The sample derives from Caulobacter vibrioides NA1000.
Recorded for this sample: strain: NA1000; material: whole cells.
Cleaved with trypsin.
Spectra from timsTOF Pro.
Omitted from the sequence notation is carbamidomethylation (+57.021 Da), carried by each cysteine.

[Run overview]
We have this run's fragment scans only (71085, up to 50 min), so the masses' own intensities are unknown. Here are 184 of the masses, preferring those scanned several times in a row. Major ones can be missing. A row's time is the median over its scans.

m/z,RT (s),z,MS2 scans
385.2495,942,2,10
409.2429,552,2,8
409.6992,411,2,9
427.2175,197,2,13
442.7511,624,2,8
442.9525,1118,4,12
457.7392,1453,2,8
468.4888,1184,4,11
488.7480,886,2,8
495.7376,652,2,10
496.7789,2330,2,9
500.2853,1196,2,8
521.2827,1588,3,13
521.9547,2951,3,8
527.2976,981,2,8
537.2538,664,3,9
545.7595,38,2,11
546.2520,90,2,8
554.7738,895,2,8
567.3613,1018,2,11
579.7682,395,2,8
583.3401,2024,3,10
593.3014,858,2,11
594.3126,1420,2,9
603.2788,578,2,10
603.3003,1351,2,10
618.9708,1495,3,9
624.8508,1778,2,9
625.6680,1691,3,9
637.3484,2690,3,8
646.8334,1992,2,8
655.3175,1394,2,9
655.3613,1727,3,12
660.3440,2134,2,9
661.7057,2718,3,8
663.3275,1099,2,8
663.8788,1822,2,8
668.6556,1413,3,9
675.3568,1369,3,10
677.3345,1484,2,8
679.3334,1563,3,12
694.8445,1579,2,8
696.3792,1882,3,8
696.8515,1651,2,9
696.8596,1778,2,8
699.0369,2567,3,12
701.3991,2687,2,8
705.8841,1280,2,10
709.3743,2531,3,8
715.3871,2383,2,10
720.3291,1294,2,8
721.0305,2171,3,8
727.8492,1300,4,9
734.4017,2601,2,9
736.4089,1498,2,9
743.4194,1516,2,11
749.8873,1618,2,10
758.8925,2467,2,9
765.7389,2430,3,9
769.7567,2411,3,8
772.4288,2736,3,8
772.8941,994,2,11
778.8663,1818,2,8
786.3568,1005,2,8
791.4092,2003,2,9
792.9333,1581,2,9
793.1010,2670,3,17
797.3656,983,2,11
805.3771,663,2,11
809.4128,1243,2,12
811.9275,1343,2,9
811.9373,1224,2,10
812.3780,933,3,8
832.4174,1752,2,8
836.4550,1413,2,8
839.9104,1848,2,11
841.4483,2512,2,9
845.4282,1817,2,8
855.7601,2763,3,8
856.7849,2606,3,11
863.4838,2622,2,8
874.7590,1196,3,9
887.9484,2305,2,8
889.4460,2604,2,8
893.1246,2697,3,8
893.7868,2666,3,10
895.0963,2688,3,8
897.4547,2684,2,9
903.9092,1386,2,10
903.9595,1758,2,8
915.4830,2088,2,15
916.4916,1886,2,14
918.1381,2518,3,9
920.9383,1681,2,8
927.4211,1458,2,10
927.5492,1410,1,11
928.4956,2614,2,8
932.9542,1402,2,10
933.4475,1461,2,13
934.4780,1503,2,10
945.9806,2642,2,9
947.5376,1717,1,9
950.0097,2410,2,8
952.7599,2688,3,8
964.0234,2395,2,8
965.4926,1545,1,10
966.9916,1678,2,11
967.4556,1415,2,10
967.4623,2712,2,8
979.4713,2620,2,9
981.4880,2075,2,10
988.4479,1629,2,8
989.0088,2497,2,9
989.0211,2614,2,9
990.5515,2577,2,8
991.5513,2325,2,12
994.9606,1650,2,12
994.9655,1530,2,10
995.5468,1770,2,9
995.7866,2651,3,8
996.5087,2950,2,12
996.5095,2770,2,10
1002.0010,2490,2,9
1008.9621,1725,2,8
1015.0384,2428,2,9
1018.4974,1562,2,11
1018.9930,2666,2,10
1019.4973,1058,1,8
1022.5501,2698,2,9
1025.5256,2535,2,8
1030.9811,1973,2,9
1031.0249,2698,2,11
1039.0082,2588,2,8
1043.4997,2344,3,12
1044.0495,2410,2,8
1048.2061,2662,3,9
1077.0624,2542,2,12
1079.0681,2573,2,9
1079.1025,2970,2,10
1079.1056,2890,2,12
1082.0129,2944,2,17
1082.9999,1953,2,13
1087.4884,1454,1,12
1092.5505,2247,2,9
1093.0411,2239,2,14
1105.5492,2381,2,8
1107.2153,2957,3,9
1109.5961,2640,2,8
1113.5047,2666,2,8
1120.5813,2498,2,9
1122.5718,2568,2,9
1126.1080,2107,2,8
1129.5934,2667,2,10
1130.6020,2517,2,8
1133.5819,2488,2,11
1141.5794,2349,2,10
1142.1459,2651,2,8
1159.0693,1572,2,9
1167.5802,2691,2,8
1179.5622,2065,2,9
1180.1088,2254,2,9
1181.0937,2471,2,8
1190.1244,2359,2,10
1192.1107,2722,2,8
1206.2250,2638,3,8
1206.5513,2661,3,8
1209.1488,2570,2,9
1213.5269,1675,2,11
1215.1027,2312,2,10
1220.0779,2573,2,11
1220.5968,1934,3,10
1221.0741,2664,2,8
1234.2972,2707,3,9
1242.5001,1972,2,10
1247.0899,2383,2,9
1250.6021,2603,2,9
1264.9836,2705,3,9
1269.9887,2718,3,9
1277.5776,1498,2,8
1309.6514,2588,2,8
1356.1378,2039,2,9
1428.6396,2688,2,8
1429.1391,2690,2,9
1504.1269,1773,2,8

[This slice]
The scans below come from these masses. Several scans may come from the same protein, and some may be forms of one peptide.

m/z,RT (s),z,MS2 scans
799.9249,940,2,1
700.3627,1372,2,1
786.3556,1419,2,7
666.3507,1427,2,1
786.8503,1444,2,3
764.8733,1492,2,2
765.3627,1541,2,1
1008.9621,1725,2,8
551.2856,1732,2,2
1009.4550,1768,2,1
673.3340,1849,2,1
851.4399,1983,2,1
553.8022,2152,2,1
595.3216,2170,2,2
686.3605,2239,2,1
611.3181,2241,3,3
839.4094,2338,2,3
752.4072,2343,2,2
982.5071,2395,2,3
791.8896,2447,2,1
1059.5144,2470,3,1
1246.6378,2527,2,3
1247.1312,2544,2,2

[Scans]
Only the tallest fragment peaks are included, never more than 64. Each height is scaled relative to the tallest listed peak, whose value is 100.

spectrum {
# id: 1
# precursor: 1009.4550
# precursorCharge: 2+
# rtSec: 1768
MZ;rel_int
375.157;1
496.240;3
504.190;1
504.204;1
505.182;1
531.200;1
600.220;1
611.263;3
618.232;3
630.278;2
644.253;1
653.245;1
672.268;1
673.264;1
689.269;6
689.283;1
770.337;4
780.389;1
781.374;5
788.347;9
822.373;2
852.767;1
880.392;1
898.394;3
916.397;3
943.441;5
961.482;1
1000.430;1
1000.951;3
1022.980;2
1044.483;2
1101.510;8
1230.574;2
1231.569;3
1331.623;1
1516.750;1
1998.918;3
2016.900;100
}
Explained peaks: 375.16 [b4], 496.24 [y4], 504.19 [b5], 600.22 [b7-18], 618.23 [b7], 689.27 [b8], 770.34 [b9-18], 780.39 [y7], 788.35 [b9], 898.39 [b10-18], 916.40 [b10], 943.44 [y8], 1000.43 [prec-17^2+], 1044.48 [y9], 1101.51 [y10], 2016.90 [prec]
Peptide candidates:
#1 TGDTEGGAVQGTYGLNYGEK selected as M+1 (tentative)
#2 TGDTEGGAVQ(+0.98)GTYGLNYGEK (speculative)
#3 TGDTEGGAVQGTYGLN(+0.98)YGEK (speculative)
From: TonB-dependent receptor (CCNA_03248, A0A0H3CB68)

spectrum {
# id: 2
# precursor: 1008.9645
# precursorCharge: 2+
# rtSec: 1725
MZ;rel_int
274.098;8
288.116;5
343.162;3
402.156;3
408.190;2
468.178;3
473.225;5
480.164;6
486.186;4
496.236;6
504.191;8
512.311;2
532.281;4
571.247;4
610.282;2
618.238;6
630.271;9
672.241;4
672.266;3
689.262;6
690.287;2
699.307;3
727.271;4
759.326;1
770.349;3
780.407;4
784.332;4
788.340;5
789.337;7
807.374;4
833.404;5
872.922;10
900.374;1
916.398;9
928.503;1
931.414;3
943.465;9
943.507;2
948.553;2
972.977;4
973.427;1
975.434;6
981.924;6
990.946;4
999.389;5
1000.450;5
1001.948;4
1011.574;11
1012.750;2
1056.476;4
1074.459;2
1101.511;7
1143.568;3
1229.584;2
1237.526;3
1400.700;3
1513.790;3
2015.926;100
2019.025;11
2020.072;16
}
Explained peaks: 274.10 [b3], 288.12 [int TEG], 486.19 [b5-18], 496.24 [y4], 504.19 [b5], 610.28 [y5], 618.24 [b7], 689.26 [b8], 788.34 [b9], 916.40 [b10], 943.47 [y8], 973.43 [b11], 1000.45 [prec-17^2+], 1056.48 [b12-18], 1074.46 [b12], 1101.51 [y10], 1229.58 [y11], 1237.53 [b13]
Peptide candidates:
#1 TGDTEGGAVQGTYGLNYGEK (firm)
From: TonB-dependent receptor (CCNA_03248, A0A0H3CB68)

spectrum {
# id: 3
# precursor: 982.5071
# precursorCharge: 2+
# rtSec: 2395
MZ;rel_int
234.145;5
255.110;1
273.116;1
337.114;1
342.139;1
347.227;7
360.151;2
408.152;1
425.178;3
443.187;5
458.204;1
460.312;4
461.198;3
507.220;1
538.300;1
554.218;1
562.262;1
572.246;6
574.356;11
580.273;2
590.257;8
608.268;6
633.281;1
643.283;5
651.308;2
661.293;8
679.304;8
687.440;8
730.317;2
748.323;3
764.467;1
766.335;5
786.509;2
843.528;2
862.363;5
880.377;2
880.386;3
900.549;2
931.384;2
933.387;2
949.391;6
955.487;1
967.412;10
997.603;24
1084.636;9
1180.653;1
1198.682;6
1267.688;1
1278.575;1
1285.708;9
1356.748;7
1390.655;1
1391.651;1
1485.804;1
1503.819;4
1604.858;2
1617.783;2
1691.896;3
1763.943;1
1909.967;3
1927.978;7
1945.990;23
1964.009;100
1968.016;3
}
Explained peaks: 234.15 [y2], 255.11 [b4-18], 273.12 [b4], 342.14 [b5-18], 347.23 [y3], 360.15 [b5], 443.19 [b6-18], 460.31 [y4], 461.20 [b6], 538.30 [int PGGVIN], 574.36 [y5], 580.27 [a7], 590.26 [b7-18], 608.27 [b7], 651.31 [a8], 661.29 [b8-18], 679.30 [b8], 687.44 [y6], 748.32 [b9-18], 766.34 [b9], 786.51 [y7], 843.53 [y8], 862.36 [b10-18], 880.38 [b10], 900.55 [y9], 949.39 [b11-18], 967.41 [b11], 997.60 [y10], 1084.64 [y11], 1198.68 [y12], 1267.69 [y13-18], 1285.71 [y13], 1356.75 [y14], 1390.66 [b16], 1391.65 [b16 isotope], 1485.80 [y15-18], 1503.82 [y15], 1604.86 [y16], 1617.78 [b18], 1691.90 [y17], 1964.01 [prec]
Peptide candidates:
#1 GGSASTFASNSPGGVINLISK (tentative)
#2 GGSASTFASNSPGGVINLLSK (tentative)
From: TonB-dependent receptor (CCNA_03248, A0A0H3CB68)

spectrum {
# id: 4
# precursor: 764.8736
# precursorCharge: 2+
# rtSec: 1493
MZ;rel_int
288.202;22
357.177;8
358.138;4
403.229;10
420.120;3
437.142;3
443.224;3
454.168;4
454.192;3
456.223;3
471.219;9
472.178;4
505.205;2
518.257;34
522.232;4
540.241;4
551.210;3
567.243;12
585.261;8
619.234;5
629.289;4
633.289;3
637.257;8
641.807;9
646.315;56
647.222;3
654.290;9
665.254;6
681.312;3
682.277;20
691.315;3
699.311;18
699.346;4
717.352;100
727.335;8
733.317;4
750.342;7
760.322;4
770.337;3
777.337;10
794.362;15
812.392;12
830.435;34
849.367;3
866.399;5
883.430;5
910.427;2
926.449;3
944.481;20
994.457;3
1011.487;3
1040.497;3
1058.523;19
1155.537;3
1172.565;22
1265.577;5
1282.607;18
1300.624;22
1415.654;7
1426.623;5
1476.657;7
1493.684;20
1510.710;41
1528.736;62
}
Explained peaks: 288.20 [y2], 357.18 [b3], 358.14 [int DQN], 403.23 [y3], 443.22 [a4], 454.19 [b4-17], 456.22 [int NNNL], 471.22 [b4], 472.18 [int DQNN], 518.26 [y4], 585.26 [b5], 629.29 [y5-17], 641.81 [y11-18^2+], 646.32 [y5], 682.28 [b6-17], 699.31 [b6], 699.35 [y6-18], 717.35 [y6], 812.39 [b7], 830.44 [y7], 866.40 [b8-17], 883.43 [b8], 944.48 [y8], 994.46 [b9-17], 1011.49 [b9], 1058.52 [y9], 1155.54 [y10-17], 1172.57 [y10], 1282.61 [y11-18], 1300.62 [y11], 1415.65 [y12], 1528.74 [prec]
Peptide candidates:
#1 LDQNNNLAQDDLR (firm)
From: a variant or close relative of TonB-dependent receptor (CCNA_03248, A0A0H3CB68)

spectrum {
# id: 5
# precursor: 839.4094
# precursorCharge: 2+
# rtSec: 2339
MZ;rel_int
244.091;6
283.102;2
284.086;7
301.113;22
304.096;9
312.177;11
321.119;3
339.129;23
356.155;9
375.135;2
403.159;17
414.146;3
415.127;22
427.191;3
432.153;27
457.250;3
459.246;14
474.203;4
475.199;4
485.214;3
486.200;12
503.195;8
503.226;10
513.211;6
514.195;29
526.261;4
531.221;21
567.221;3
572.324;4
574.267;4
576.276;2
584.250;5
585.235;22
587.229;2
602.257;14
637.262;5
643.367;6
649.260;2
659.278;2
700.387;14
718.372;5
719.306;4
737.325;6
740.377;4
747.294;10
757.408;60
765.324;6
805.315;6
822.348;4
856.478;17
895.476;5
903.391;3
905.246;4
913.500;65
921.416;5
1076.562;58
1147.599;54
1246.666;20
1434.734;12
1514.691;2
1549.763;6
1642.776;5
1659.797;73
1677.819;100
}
Explained peaks: 244.09 [b2], 283.10 [b3-18], 284.09 [b3-17], 301.11 [b3], 304.10 [int DGM], 312.18 [y2], 414.15 [b4-18], 415.13 [b4-17], 432.15 [b4], 457.25 [y9^2+], 459.25 [y3], 503.23 [a5], 513.21 [b5-18], 514.20 [b5-17], 531.22 [b5], 572.32 [y4], 574.27 [a6], 584.25 [b6-18], 585.24 [b6-17], 602.26 [b6], 643.37 [y5], 700.39 [y6], 737.33 [a7], 740.38 [y7-17], 757.41 [y7], 765.32 [b7], 805.32 [b8-17], 822.35 [b8], 856.48 [y8], 913.50 [y9], 921.42 [b9], 1076.56 [y10], 1147.60 [y11], 1246.67 [y12], 1434.73 [y14], 1549.76 [y15], 1677.82 [prec]
Peptide candidates:
#1 QDGMVAYGVGGALFHR (firm)
From: TonB-dependent receptor (CCNA_03248, A0A0H3CB68)

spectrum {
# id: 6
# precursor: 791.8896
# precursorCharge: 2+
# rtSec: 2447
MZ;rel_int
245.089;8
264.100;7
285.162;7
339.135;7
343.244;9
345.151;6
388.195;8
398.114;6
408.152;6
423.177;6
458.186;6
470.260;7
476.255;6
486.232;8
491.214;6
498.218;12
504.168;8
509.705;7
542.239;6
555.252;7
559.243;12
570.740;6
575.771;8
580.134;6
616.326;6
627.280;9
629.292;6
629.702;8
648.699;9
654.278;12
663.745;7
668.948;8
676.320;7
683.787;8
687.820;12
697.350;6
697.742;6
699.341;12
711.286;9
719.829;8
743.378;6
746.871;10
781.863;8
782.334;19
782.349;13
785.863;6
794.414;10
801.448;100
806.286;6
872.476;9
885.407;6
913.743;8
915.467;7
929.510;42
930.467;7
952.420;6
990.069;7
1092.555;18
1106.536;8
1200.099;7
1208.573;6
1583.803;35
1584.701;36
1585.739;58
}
Explained peaks: 491.21 [b4], 654.28 [b5], 711.29 [b6], 782.33 [b7], 801.45 [y7], 872.48 [y8], 929.51 [y9], 1092.56 [y10]
Peptide candidates:
#1 LDFDYGAPLSDTLR (tentative)
#2 VDFEYGAPISDTLR (speculative)
From: TonB-dependent receptor SucA (CCNA_01194, A0A0H3C7C3), if the peptide is right

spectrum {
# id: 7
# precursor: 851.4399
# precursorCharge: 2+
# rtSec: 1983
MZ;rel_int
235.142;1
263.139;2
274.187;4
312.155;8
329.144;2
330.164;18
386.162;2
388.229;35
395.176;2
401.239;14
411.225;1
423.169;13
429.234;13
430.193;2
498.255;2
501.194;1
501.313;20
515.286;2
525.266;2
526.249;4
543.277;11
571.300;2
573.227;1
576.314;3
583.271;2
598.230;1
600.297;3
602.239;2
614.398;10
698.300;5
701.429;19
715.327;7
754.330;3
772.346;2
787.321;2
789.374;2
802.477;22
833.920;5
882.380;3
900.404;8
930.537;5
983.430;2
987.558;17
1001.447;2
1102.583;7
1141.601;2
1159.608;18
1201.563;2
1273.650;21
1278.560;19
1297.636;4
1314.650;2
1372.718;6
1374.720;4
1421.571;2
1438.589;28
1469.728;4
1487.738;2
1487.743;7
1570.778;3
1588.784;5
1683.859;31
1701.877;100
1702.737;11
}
Explained peaks: 274.19 [y2], 312.16 [b3-18], 329.14 [int DVN], 330.16 [b3], 388.23 [y3], 401.24 [a4], 411.23 [b4-18], 429.23 [b4], 430.19 [int TDVN], 501.31 [y4], 525.27 [b5-18], 526.25 [b5-17], 543.28 [b5], 571.30 [y11-18^2+], 583.27 [b6-17], 600.30 [b6], 614.40 [y5], 698.30 [b7-17], 701.43 [y6], 715.33 [b7], 754.33 [b8-18], 772.35 [b8], 802.48 [y7], 900.40 [b9], 930.54 [y8], 987.56 [y9], 1001.45 [b10], 1102.58 [y10], 1141.60 [y11-18], 1159.61 [y11], 1201.56 [b12], 1273.65 [y12], 1297.64 [b13-17], 1314.65 [b13], 1372.72 [y13], 1469.73 [y14-18], 1487.74 [y14], 1570.78 [y15-18], 1588.78 [y15], 1701.88 [prec]
Peptide candidates:
#1 LTDVNGDGQTSLINVR (firm)
From: TonB-dependent receptor (CCNA_03248, A0A0H3CB68)

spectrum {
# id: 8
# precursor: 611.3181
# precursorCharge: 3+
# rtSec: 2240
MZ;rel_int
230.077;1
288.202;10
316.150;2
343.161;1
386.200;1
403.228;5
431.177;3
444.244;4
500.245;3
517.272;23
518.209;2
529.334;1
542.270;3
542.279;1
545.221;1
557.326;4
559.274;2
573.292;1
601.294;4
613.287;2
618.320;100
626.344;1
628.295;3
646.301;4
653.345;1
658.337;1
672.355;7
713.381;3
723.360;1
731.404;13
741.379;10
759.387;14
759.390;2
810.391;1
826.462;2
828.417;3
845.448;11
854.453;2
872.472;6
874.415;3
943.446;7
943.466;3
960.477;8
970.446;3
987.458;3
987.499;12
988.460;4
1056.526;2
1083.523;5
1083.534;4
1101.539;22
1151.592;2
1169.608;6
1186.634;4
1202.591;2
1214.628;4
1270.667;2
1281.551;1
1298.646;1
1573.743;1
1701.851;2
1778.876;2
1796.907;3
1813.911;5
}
Explained peaks: 230.08 [int DN], 288.20 [y2], 316.15 [int SDI], 343.16 [int LDN], 386.20 [y3-17], 403.23 [y3], 431.18 [int SDID], 444.24 [b4], 500.25 [y4-17], 517.27 [y4], 529.33 [a5], 542.27 [b10-18^2+], 557.33 [b5], 601.29 [y5-17], 618.32 [y5], 658.34 [b12^2+], 672.36 [b6], 731.40 [y6], 741.38 [b7-18], 759.39 [b7], 828.42 [y7-17], 845.45 [y7], 854.45 [b8-18], 872.47 [b8], 943.45 [y8-17], 960.48 [y8], 987.50 [b9], 1056.53 [y9-17], 1083.53 [b10-18], 1101.54 [b10], 1186.63 [a11], 1214.63 [b11], 1298.65 [b12-17], 1573.74 [y14-17]
Peptide candidates:
#1 IKSDIDSLDNITNDLR (firm)
From: TonB-dependent receptor (CCNA_03248, A0A0H3CB68)

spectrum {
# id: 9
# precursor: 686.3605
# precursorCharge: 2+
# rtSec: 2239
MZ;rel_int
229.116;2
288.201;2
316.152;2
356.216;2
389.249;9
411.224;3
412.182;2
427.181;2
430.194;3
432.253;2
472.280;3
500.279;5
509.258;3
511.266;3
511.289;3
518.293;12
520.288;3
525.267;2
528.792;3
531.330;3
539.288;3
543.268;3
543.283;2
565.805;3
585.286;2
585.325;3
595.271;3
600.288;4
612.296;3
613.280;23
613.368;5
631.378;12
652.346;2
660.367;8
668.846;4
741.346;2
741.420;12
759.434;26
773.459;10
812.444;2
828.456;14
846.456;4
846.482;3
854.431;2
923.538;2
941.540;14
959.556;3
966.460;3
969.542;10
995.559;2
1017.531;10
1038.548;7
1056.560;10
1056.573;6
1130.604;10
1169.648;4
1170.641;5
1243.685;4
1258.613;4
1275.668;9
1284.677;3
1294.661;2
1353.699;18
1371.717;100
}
Explained peaks: 229.12 [int DL], 288.20 [y2], 316.15 [b3], 389.25 [y3], 411.22 [int LN(-17.03)LS], 500.28 [y4-18], 518.29 [y4], 528.79 [y9^2+], 585.29 [a6], 585.33 [y10^2+], 595.27 [b6-18], 613.28 [b6], 613.37 [y5-18], 631.38 [y5], 741.35 [b7], 741.42 [y6-18], 759.43 [y6], 828.46 [y7-18], 846.46 [y7], 854.43 [b8], 941.54 [y8-18], 959.56 [y8], 966.46 [b9-17], 1038.55 [y9-18], 1056.57 [y9], 1169.65 [y10], 1170.64 [y10 isotope], 1284.68 [y11], 1371.72 [prec]
Peptide candidates:
#1 SDLN(-17.03)LSQIETIR (tentative)
From: TonB-dependent receptor (CCNA_03248, A0A0H3CB68), if the peptide is right

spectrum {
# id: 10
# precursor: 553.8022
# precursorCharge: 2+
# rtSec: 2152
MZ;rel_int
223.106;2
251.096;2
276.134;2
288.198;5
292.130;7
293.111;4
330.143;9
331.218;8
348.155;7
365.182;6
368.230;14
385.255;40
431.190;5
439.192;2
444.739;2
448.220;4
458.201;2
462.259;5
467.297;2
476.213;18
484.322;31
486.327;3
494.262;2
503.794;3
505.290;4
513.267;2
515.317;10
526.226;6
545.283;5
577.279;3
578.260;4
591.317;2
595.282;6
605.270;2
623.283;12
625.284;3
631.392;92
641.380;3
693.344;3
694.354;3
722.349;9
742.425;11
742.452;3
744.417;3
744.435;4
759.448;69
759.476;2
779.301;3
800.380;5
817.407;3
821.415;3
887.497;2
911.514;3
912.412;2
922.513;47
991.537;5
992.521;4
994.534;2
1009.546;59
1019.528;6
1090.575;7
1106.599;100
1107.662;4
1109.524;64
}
Explained peaks: 276.13 [int QF], 292.13 [int YQ], 330.14 [b3-18], 348.16 [b3], 368.23 [y3-17], 385.26 [y3], 448.22 [a4], 458.20 [b4-18], 467.30 [y4-17], 476.21 [b4], 484.32 [y4], 526.23 [int SYQF], 595.28 [a5], 605.27 [b5-18], 623.28 [b5], 631.39 [y5], 694.35 [a6], 722.35 [b6], 742.43 [y6-17], 759.45 [y6], 922.51 [y7], 991.54 [y8-18], 992.52 [y8-17], 1009.55 [y8], 1106.60 [prec]
Peptide candidates:
#1 PSYQFVPIR (firm)
From: TonB-dependent receptor (CCNA_03248, A0A0H3CB68)

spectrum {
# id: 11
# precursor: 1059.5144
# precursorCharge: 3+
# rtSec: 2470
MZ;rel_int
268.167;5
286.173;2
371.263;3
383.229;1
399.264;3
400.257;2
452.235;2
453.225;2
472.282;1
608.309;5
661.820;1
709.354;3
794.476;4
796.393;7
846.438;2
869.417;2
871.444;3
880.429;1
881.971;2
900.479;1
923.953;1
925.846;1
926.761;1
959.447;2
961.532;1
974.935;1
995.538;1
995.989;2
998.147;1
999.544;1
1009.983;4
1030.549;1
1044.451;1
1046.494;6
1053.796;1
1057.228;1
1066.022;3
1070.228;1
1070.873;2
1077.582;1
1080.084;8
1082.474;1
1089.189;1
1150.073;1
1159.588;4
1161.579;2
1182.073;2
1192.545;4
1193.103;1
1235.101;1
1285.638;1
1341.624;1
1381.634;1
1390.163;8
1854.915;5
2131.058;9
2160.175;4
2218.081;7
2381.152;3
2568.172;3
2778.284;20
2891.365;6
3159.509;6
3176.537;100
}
Explained peaks: 268.17 [b3-18], 286.17 [b3], 371.26 [a4], 399.26 [b4], 608.31 [y5], 661.82 [y11^2+], 709.35 [y6], 794.48 [b8], 796.39 [y7], 959.45 [y8], 1046.49 [y9], 1066.02 [b19^2+], 1159.59 [y10], 1182.07 [b21-18^2+], 1854.92 [b17], 2131.06 [b19], 2218.08 [b20], 2381.15 [b21], 2568.17 [y22], 2778.28 [y24], 2891.37 [y25], 3176.54 [prec]
Peptide candidates:
#1 VSVLPLGQPGHVDYDYNYLSYSTGVNYR (good)
From: a variant or close relative of TonB-dependent receptor (CCNA_03248, A0A0H3CB68)

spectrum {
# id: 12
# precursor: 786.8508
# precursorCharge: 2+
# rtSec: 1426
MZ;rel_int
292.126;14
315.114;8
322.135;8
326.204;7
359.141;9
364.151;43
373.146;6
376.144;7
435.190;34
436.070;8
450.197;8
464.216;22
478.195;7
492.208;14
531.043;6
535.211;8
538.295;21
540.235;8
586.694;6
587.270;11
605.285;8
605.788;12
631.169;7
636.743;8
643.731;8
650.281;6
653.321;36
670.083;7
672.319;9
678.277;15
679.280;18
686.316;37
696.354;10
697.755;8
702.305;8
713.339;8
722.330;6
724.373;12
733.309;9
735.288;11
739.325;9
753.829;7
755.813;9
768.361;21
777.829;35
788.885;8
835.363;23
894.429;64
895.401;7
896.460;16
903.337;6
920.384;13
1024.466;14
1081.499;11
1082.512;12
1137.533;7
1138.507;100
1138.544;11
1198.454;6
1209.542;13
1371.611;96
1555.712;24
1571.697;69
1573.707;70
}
Explained peaks: 292.13 [int YAG], 364.15 [b3], 435.19 [b4], 464.22 [a5], 492.21 [b5], 538.30 [y4], 605.29 [y12^2+], 605.79 [y12^2+ isotope], 650.28 [a7], 653.32 [y5], 678.28 [b7], 724.37 [y6], 735.29 [b8], 777.83 [prec-18^2+], 903.34 [b10-17], 920.38 [b10], 1024.47 [y9], 1081.50 [y10], 1082.51 [y10 isotope], 1138.51 [y11], 1198.45 [b12], 1209.54 [y12]
Peptide candidates:
#1 AEYAGGEGNAN(+0.98)YSIR (firm)
From: TonB-dependent receptor (CCNA_03248, A0A0H3CB68)

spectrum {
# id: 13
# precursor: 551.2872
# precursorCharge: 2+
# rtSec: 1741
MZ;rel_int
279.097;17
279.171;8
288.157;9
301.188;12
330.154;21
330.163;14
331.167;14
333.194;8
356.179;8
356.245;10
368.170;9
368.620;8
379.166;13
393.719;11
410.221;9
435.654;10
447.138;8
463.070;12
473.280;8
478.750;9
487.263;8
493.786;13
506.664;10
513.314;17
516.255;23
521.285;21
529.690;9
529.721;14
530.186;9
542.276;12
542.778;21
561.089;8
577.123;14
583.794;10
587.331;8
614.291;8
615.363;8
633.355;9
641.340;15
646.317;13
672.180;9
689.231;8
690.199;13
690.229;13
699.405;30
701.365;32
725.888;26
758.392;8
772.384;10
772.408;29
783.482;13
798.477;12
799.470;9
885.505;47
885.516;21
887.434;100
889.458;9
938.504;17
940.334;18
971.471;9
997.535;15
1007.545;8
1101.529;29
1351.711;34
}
Explained peaks: 330.16 [b3], 473.28 [y4], 542.28 [prec-18^2+], 542.78 [prec-17^2+], 587.33 [y5], 701.37 [y6], 772.41 [y7], 887.43 [y8]
Peptide candidates:
#1 TLDANNNIAR (firm)
From: TonB-dependent receptor (CCNA_03248, A0A0H3CB68)

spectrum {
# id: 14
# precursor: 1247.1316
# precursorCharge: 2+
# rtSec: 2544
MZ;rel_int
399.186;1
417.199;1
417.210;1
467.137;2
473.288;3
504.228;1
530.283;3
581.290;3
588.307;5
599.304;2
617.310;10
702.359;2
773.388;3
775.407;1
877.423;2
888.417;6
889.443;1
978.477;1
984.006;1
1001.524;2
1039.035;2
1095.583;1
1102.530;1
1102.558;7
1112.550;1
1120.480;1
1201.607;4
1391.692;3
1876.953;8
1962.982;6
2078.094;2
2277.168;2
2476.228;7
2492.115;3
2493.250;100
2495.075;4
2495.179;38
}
Explained peaks: 399.19 [b4-18], 417.20 [b4], 473.29 [y4], 530.28 [b5], 588.31 [y5], 599.30 [b6-18], 617.31 [b6], 702.36 [y6], 773.39 [y7], 877.42 [b8], 888.42 [y8], 978.48 [b9], 1039.04 [y19^2+], 1095.58 [y20^2+], 1102.56 [y10], 1201.61 [y11], 1391.69 [b13], 1876.95 [y17], 2277.17 [y21], 2493.25 [prec]
Peptide candidates:
#1 TDSLLSPYTSNIVTLDANN(+0.98)NIAR (fair)
#2 TDSLLSPYTSNIVTLDANNN(+0.98)IAR (speculative)
#3 TDSLLSPYTSNIVTLDAN(+0.98)NNIAR (speculative)
From: TonB-dependent receptor (CCNA_03248, A0A0H3CB68)

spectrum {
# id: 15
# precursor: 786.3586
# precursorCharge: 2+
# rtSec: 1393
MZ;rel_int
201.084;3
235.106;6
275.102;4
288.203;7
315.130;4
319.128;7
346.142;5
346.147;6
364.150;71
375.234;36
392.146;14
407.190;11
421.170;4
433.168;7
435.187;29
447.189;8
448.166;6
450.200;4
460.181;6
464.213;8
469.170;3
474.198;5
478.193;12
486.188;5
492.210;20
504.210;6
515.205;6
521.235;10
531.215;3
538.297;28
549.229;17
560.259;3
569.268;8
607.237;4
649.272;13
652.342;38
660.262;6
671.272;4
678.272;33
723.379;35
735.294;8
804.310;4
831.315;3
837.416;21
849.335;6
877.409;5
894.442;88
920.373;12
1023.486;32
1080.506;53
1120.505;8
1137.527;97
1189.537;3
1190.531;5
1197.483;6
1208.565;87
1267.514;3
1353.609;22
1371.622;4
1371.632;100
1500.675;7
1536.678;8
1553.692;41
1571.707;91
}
Against scan 12, the neutral mass is about 0.98 Da lighter. Shared peaks include that scan's b3, b4, b5, b7, b8, b10 and y4. Moved by the same mass: that scan's b12 to 1197.48, y5 to 652.34, y6 to 723.38, y9 to 1023.49, y10 to 1080.51.
Explained peaks: 201.08 [b2], 235.11 [int YA], 288.20 [y2], 315.13 [int AGGE], 346.14 [b3-18], 364.15 [b3], 375.23 [y3], 407.19 [a4], 421.17 [int EYAG], 435.19 [b4], 464.21 [a5], 474.20 [b5-18], 492.21 [b5], 521.24 [a6], 531.22 [b6-18], 538.30 [y4], 549.23 [b6], 560.26 [y11-18^2+], 569.27 [y11^2+], 652.34 [y5], 660.26 [b7-18], 678.27 [b7], 723.38 [y6], 735.29 [b8], 837.42 [y7], 849.34 [b9], 877.41 [y8-17], 894.44 [y8], 920.37 [b10], 1023.49 [y9], 1080.51 [y10], 1120.51 [y11-17], 1137.53 [y11], 1197.48 [b12], 1208.57 [y12], 1353.61 [y13-18], 1371.63 [y13], 1500.68 [y14], 1571.71 [prec]
Peptide candidates:
#1 AEYAGGEGNANYSIR (firm)
From: TonB-dependent receptor (CCNA_03248, A0A0H3CB68)

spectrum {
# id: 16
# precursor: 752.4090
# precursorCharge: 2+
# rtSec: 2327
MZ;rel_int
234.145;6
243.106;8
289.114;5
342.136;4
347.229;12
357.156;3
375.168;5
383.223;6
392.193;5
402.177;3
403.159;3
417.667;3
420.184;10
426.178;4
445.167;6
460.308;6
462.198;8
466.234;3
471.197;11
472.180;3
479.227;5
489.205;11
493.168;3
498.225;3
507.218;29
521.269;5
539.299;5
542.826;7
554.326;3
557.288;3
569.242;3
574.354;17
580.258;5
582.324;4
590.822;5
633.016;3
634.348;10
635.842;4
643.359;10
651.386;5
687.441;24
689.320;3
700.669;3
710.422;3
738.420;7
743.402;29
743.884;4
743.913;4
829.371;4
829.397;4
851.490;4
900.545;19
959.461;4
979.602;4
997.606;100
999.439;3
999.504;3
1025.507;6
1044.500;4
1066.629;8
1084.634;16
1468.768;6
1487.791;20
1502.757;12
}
Explained peaks: 234.15 [y2], 289.11 [int SNS], 347.23 [y3], 392.19 [a4], 402.18 [b4-18], 403.16 [b4-17], 420.18 [b4], 460.31 [y4], 479.23 [a5], 489.21 [b5-18], 507.22 [b5], 542.83 [y11^2+], 574.35 [y5], 634.35 [y13-18^2+], 643.36 [y13^2+], 687.44 [y6], 743.40 [prec-18^2+], 900.55 [y9], 979.60 [y10-18], 997.61 [y10], 1044.50 [b11], 1066.63 [y11-18], 1084.63 [y11]
Peptide candidates:
#1 FASNSPGGVINLISK (tentative)
#2 FASNSPGGVINLLSK (tentative)
From: TonB-dependent receptor (CCNA_03248, A0A0H3CB68)

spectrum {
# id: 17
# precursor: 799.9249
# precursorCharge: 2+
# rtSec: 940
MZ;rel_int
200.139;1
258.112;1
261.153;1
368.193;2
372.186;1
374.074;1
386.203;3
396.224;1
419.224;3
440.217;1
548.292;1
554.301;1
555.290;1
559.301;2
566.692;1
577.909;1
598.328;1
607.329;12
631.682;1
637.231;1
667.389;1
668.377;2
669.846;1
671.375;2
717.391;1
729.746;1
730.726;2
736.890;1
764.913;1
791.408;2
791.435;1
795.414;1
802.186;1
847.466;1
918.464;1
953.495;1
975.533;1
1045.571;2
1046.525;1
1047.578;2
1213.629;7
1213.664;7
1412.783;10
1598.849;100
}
Explained peaks: 258.11 [b3], 261.15 [y3], 368.19 [b4-18], 386.20 [b4], 419.22 [y5], 554.30 [b6], 598.33 [y13-18^2+], 607.33 [y13^2+], 669.85 [b14^2+], 671.38 [y14^2+], 717.39 [y8], 791.41 [prec-17^2+], 953.50 [b10], 1045.57 [y11], 1213.66 [y13], 1412.78 [y15], 1598.85 [prec]
Peptide candidates:
#1 ADAKPAAEKAVQSAGGK (firm)
From: TonB-dependent receptor (CCNA_03248, A0A0H3CB68)

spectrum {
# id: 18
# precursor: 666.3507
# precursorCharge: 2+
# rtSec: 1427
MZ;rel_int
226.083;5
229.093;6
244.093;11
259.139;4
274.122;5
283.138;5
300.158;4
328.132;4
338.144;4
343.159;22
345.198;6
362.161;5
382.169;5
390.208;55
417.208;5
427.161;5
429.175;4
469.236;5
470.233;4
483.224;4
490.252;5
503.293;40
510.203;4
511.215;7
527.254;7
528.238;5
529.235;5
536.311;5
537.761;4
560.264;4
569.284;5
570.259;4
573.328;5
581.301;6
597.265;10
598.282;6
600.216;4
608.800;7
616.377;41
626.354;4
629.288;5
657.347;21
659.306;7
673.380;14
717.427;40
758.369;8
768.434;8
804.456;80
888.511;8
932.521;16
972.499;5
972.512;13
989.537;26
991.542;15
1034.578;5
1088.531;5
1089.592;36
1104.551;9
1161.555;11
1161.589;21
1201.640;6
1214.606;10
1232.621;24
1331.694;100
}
Explained peaks: 244.09 [int AGD], 259.14 [y2-17], 343.16 [b4], 382.17 [b5-18], 390.21 [y3], 503.29 [y4], 511.22 [b6-17], 528.24 [b6], 581.30 [y11^2+], 597.27 [b7-18], 616.38 [y5], 657.35 [prec-18^2+], 717.43 [y6], 804.46 [y7], 932.52 [y8], 972.51 [y9-17], 989.54 [y9], 1104.55 [y10], 1161.59 [y11], 1214.61 [y12-18], 1232.62 [y12], 1331.69 [prec]
Peptide candidates:
#1 VAGDGQSTLINTR (firm)
From: a variant or close relative of TonB-dependent receptor (CCNA_03248, A0A0H3CB68)

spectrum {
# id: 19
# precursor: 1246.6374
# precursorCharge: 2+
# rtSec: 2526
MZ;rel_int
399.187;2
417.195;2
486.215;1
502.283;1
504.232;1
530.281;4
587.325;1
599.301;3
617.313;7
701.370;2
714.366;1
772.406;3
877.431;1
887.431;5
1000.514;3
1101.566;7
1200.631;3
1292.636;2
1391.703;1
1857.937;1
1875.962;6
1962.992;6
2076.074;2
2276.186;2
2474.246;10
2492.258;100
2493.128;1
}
Compared with scan 13, the neutral mass is about 1390.70 Da heavier. Shared peaks include that scan's y5, y6, y7 and y8.
Explained peaks: 399.19 [b4-18], 417.20 [b4], 502.28 [a5], 530.28 [b5], 587.33 [y5], 599.30 [b6-18], 617.31 [b6], 701.37 [y6], 714.37 [b7], 772.41 [y7], 877.43 [b8], 887.43 [y8], 1000.51 [y9], 1101.57 [y10], 1200.63 [y11], 1292.64 [b12], 1391.70 [b13], 1857.94 [y17-18], 1875.96 [y17], 1962.99 [y18], 2076.07 [y19], 2276.19 [y21], 2492.26 [prec]
Peptide candidates:
#1 TDSLLSPYTSNIVTLDANNNIAR (firm)
From: TonB-dependent receptor (CCNA_03248, A0A0H3CB68)

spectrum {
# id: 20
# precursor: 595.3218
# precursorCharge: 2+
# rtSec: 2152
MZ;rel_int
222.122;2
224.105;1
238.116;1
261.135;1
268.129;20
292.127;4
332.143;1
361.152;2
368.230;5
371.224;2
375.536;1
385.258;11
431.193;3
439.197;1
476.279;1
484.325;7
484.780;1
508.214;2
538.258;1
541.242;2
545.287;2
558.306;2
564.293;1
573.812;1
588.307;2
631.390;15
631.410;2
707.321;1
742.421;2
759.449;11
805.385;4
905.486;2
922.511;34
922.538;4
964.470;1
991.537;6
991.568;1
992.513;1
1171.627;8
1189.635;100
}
Against scan 10, the neutral mass is about 83.04 Da heavier. Shared peaks include that scan's y3, y4, y5, y6 and y7. Moved by the same mass: scan 10's b3 to 431.19 (b4 here), b6 to 805.39 (b7 here).
Explained peaks: 268.13 [b3], 292.13 [int YQ], 361.15 [int S(-18.01)YQ], 368.23 [y3-17], 385.26 [y3], 431.19 [b4], 439.20 [int YQF], 484.33 [y4], 541.24 [b5-18], 631.39 [y5], 742.42 [y6-17], 759.45 [y6], 805.39 [b7], 905.49 [y7-17], 922.51 [y7], 991.54 [y8], 1189.64 [prec]
Peptide candidates:
#1 TPS(-18.01)YQFVPIR (tentative)
#2 T(-18.01)PSYQFVPIR (speculative)
From: TonB-dependent receptor (CCNA_03248, A0A0H3CB68)

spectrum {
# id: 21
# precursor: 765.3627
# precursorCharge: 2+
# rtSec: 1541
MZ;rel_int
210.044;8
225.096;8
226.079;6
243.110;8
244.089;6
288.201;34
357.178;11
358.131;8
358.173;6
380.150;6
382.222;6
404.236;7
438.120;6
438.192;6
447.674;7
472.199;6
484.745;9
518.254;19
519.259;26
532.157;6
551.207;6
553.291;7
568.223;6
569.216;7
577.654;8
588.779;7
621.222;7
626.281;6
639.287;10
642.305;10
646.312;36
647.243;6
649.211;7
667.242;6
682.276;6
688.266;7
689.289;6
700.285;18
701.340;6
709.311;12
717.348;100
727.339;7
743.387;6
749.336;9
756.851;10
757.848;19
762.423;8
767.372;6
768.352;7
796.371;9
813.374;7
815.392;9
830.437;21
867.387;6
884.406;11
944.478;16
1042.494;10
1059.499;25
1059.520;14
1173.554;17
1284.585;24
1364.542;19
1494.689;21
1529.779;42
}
Against scan 4, this peptide measures about 0.98 Da heavier. Recurring here: scan 4's b3, y2, y4, y5, y6, y7 and y8. Moved by the same mass: scan 4's b6 to 700.29, b7 to 813.37, b8 to 884.41, y9 to 1059.50, y10 to 1173.55.
Explained peaks: 288.20 [y2], 357.18 [b3], 472.20 [int QDDL], 518.25 [y4], 569.22 [b5-17], 642.31 [y11-18^2+], 646.31 [y5], 682.28 [b6-18], 700.29 [b6], 717.35 [y6], 756.85 [prec-17^2+], 813.37 [b7], 830.44 [y7], 867.39 [b8-17], 884.41 [b8], 944.48 [y8], 1059.50 [y9], 1173.55 [y10], 1284.59 [y11-17]
Peptide candidates:
#1 LDQNN(+0.98)NLAQDDLR (good)
From: a variant or close relative of TonB-dependent receptor (CCNA_03248, A0A0H3CB68)

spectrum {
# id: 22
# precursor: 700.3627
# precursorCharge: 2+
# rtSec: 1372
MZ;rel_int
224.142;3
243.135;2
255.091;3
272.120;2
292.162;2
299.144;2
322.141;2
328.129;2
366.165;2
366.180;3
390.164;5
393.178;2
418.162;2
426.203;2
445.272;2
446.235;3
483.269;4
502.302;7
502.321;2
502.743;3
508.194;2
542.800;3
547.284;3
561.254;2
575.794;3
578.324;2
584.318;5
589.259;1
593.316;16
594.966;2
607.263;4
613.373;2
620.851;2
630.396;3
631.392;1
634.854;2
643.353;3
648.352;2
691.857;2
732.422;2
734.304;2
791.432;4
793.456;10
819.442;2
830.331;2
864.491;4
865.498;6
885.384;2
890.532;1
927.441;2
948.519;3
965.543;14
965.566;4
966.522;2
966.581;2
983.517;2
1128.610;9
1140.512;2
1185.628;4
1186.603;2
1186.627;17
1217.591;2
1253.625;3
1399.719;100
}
Explained peaks: 272.12 [b3], 322.14 [int GYT], 393.18 [int GYTA], 445.27 [y4], 483.27 [y9^2+], 502.30 [y5], 584.32 [y11-18^2+], 589.26 [b6-18], 593.32 [y11^2+], 607.26 [b6], 613.37 [y6-17], 630.40 [y6], 691.86 [prec-17^2+], 793.46 [y7], 864.49 [y8], 948.52 [y9-17], 965.54 [y9], 1128.61 [y10], 1140.51 [b11], 1185.63 [y11], 1253.63 [b12], 1399.72 [prec]
Peptide candidates:
#1 DVGYTAYKGGQIK (firm)
From: TonB-dependent receptor (CCNA_03248, A0A0H3CB68)

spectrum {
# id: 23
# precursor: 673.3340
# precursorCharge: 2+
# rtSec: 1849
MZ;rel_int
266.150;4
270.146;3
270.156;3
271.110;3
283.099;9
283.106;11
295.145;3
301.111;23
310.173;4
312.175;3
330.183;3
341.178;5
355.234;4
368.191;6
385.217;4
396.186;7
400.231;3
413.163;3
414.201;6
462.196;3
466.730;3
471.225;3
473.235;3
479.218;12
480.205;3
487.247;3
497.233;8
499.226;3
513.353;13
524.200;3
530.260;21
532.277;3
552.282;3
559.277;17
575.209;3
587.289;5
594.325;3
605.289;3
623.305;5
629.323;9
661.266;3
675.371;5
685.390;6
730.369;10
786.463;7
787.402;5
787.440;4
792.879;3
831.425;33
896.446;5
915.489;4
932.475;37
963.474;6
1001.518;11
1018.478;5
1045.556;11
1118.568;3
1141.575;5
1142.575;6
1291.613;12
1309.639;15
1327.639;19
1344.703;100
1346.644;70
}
Explained peaks: 283.11 [b3-18], 301.11 [b3], 310.17 [y2], 396.19 [b4-18], 414.20 [b4], 466.73 [y8^2+], 473.24 [y3], 497.23 [b5-18], 530.26 [y4], 629.32 [y5], 730.37 [y6], 831.43 [y7], 932.48 [y8], 1018.48 [b10-18], 1045.56 [y9], 1141.58 [y10-18], 1142.58 [y10-17]
Peptide candidates:
#1 EGNLTTTVGYYK (firm)
From: TonB-dependent receptor (CCNA_03248, A0A0H3CB68)

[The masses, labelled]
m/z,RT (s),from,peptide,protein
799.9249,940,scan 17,ADAKPAAEKAVQSAGGK,TonB-dependent receptor (A0A0H3CB68)
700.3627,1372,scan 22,DVGYTAYKGGQIK,TonB-dependent receptor (A0A0H3CB68)
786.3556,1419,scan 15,AEYAGGEGNANYSIR,TonB-dependent receptor (A0A0H3CB68)
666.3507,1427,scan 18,VAGDGQSTLINTR,a variant or close relative of TonB-dependent receptor (A0A0H3CB68)
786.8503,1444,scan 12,AEYAGGEGNAN(+0.98)YSIR,TonB-dependent receptor (A0A0H3CB68)
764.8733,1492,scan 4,LDQNNNLAQDDLR,a variant or close relative of TonB-dependent receptor (A0A0H3CB68)
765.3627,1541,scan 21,LDQNN(+0.98)NLAQDDLR,a variant or close relative of TonB-dependent receptor (A0A0H3CB68)
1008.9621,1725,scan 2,TGDTEGGAVQGTYGLNYGEK,TonB-dependent receptor (A0A0H3CB68)
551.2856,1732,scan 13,TLDANNNIAR,TonB-dependent receptor (A0A0H3CB68)
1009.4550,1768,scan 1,TGDTEGGAVQGTYGLNYGEK selected as M+1 (modification uncertain),TonB-dependent receptor (A0A0H3CB68)
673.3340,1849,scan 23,EGNLTTTVGYYK,TonB-dependent receptor (A0A0H3CB68)
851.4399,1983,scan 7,LTDVNGDGQTSLINVR,TonB-dependent receptor (A0A0H3CB68)
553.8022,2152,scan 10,PSYQFVPIR,TonB-dependent receptor (A0A0H3CB68)
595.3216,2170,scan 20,TPS(-18.01)YQFVPIR (site uncertain),TonB-dependent receptor (A0A0H3CB68)
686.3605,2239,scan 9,SDLN(-17.03)LSQIETIR (uncertain),"TonB-dependent receptor (A0A0H3CB68), if the peptide is right"
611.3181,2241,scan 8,IKSDIDSLDNITNDLR,TonB-dependent receptor (A0A0H3CB68)
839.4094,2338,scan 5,QDGMVAYGVGGALFHR,TonB-dependent receptor (A0A0H3CB68)
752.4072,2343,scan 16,FASNSPGGVINLISK (I or L uncertain),TonB-dependent receptor (A0A0H3CB68)
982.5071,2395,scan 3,GGSASTFASNSPGGVINLISK (I or L uncertain),TonB-dependent receptor (A0A0H3CB68)
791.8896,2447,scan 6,LDFDYGAPLSDTLR (only a guess),"TonB-dependent receptor SucA (A0A0H3C7C3), if the peptide is right"
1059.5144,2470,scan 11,VSVLPLGQPGHVDYDYNYLSYSTGVNYR,a variant or close relative of TonB-dependent receptor (A0A0H3CB68)
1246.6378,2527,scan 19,TDSLLSPYTSNIVTLDANNNIAR,TonB-dependent receptor (A0A0H3CB68)
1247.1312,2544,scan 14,TDSLLSPYTSNIVTLDANN(+0.98)NIAR (site uncertain),TonB-dependent receptor (A0A0H3CB68)

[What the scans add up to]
- Scans 1, 2, 3, 4, 5, 7, 8, 10, 11, 12, 13, 14, 15, 16, 17, 18, 19, 20, 21, 22 and 23: 17 peptides of TonB-dependent receptor (CCNA_03248, A0A0H3CB68) or of its close relatives. Scan 9 may belong here too.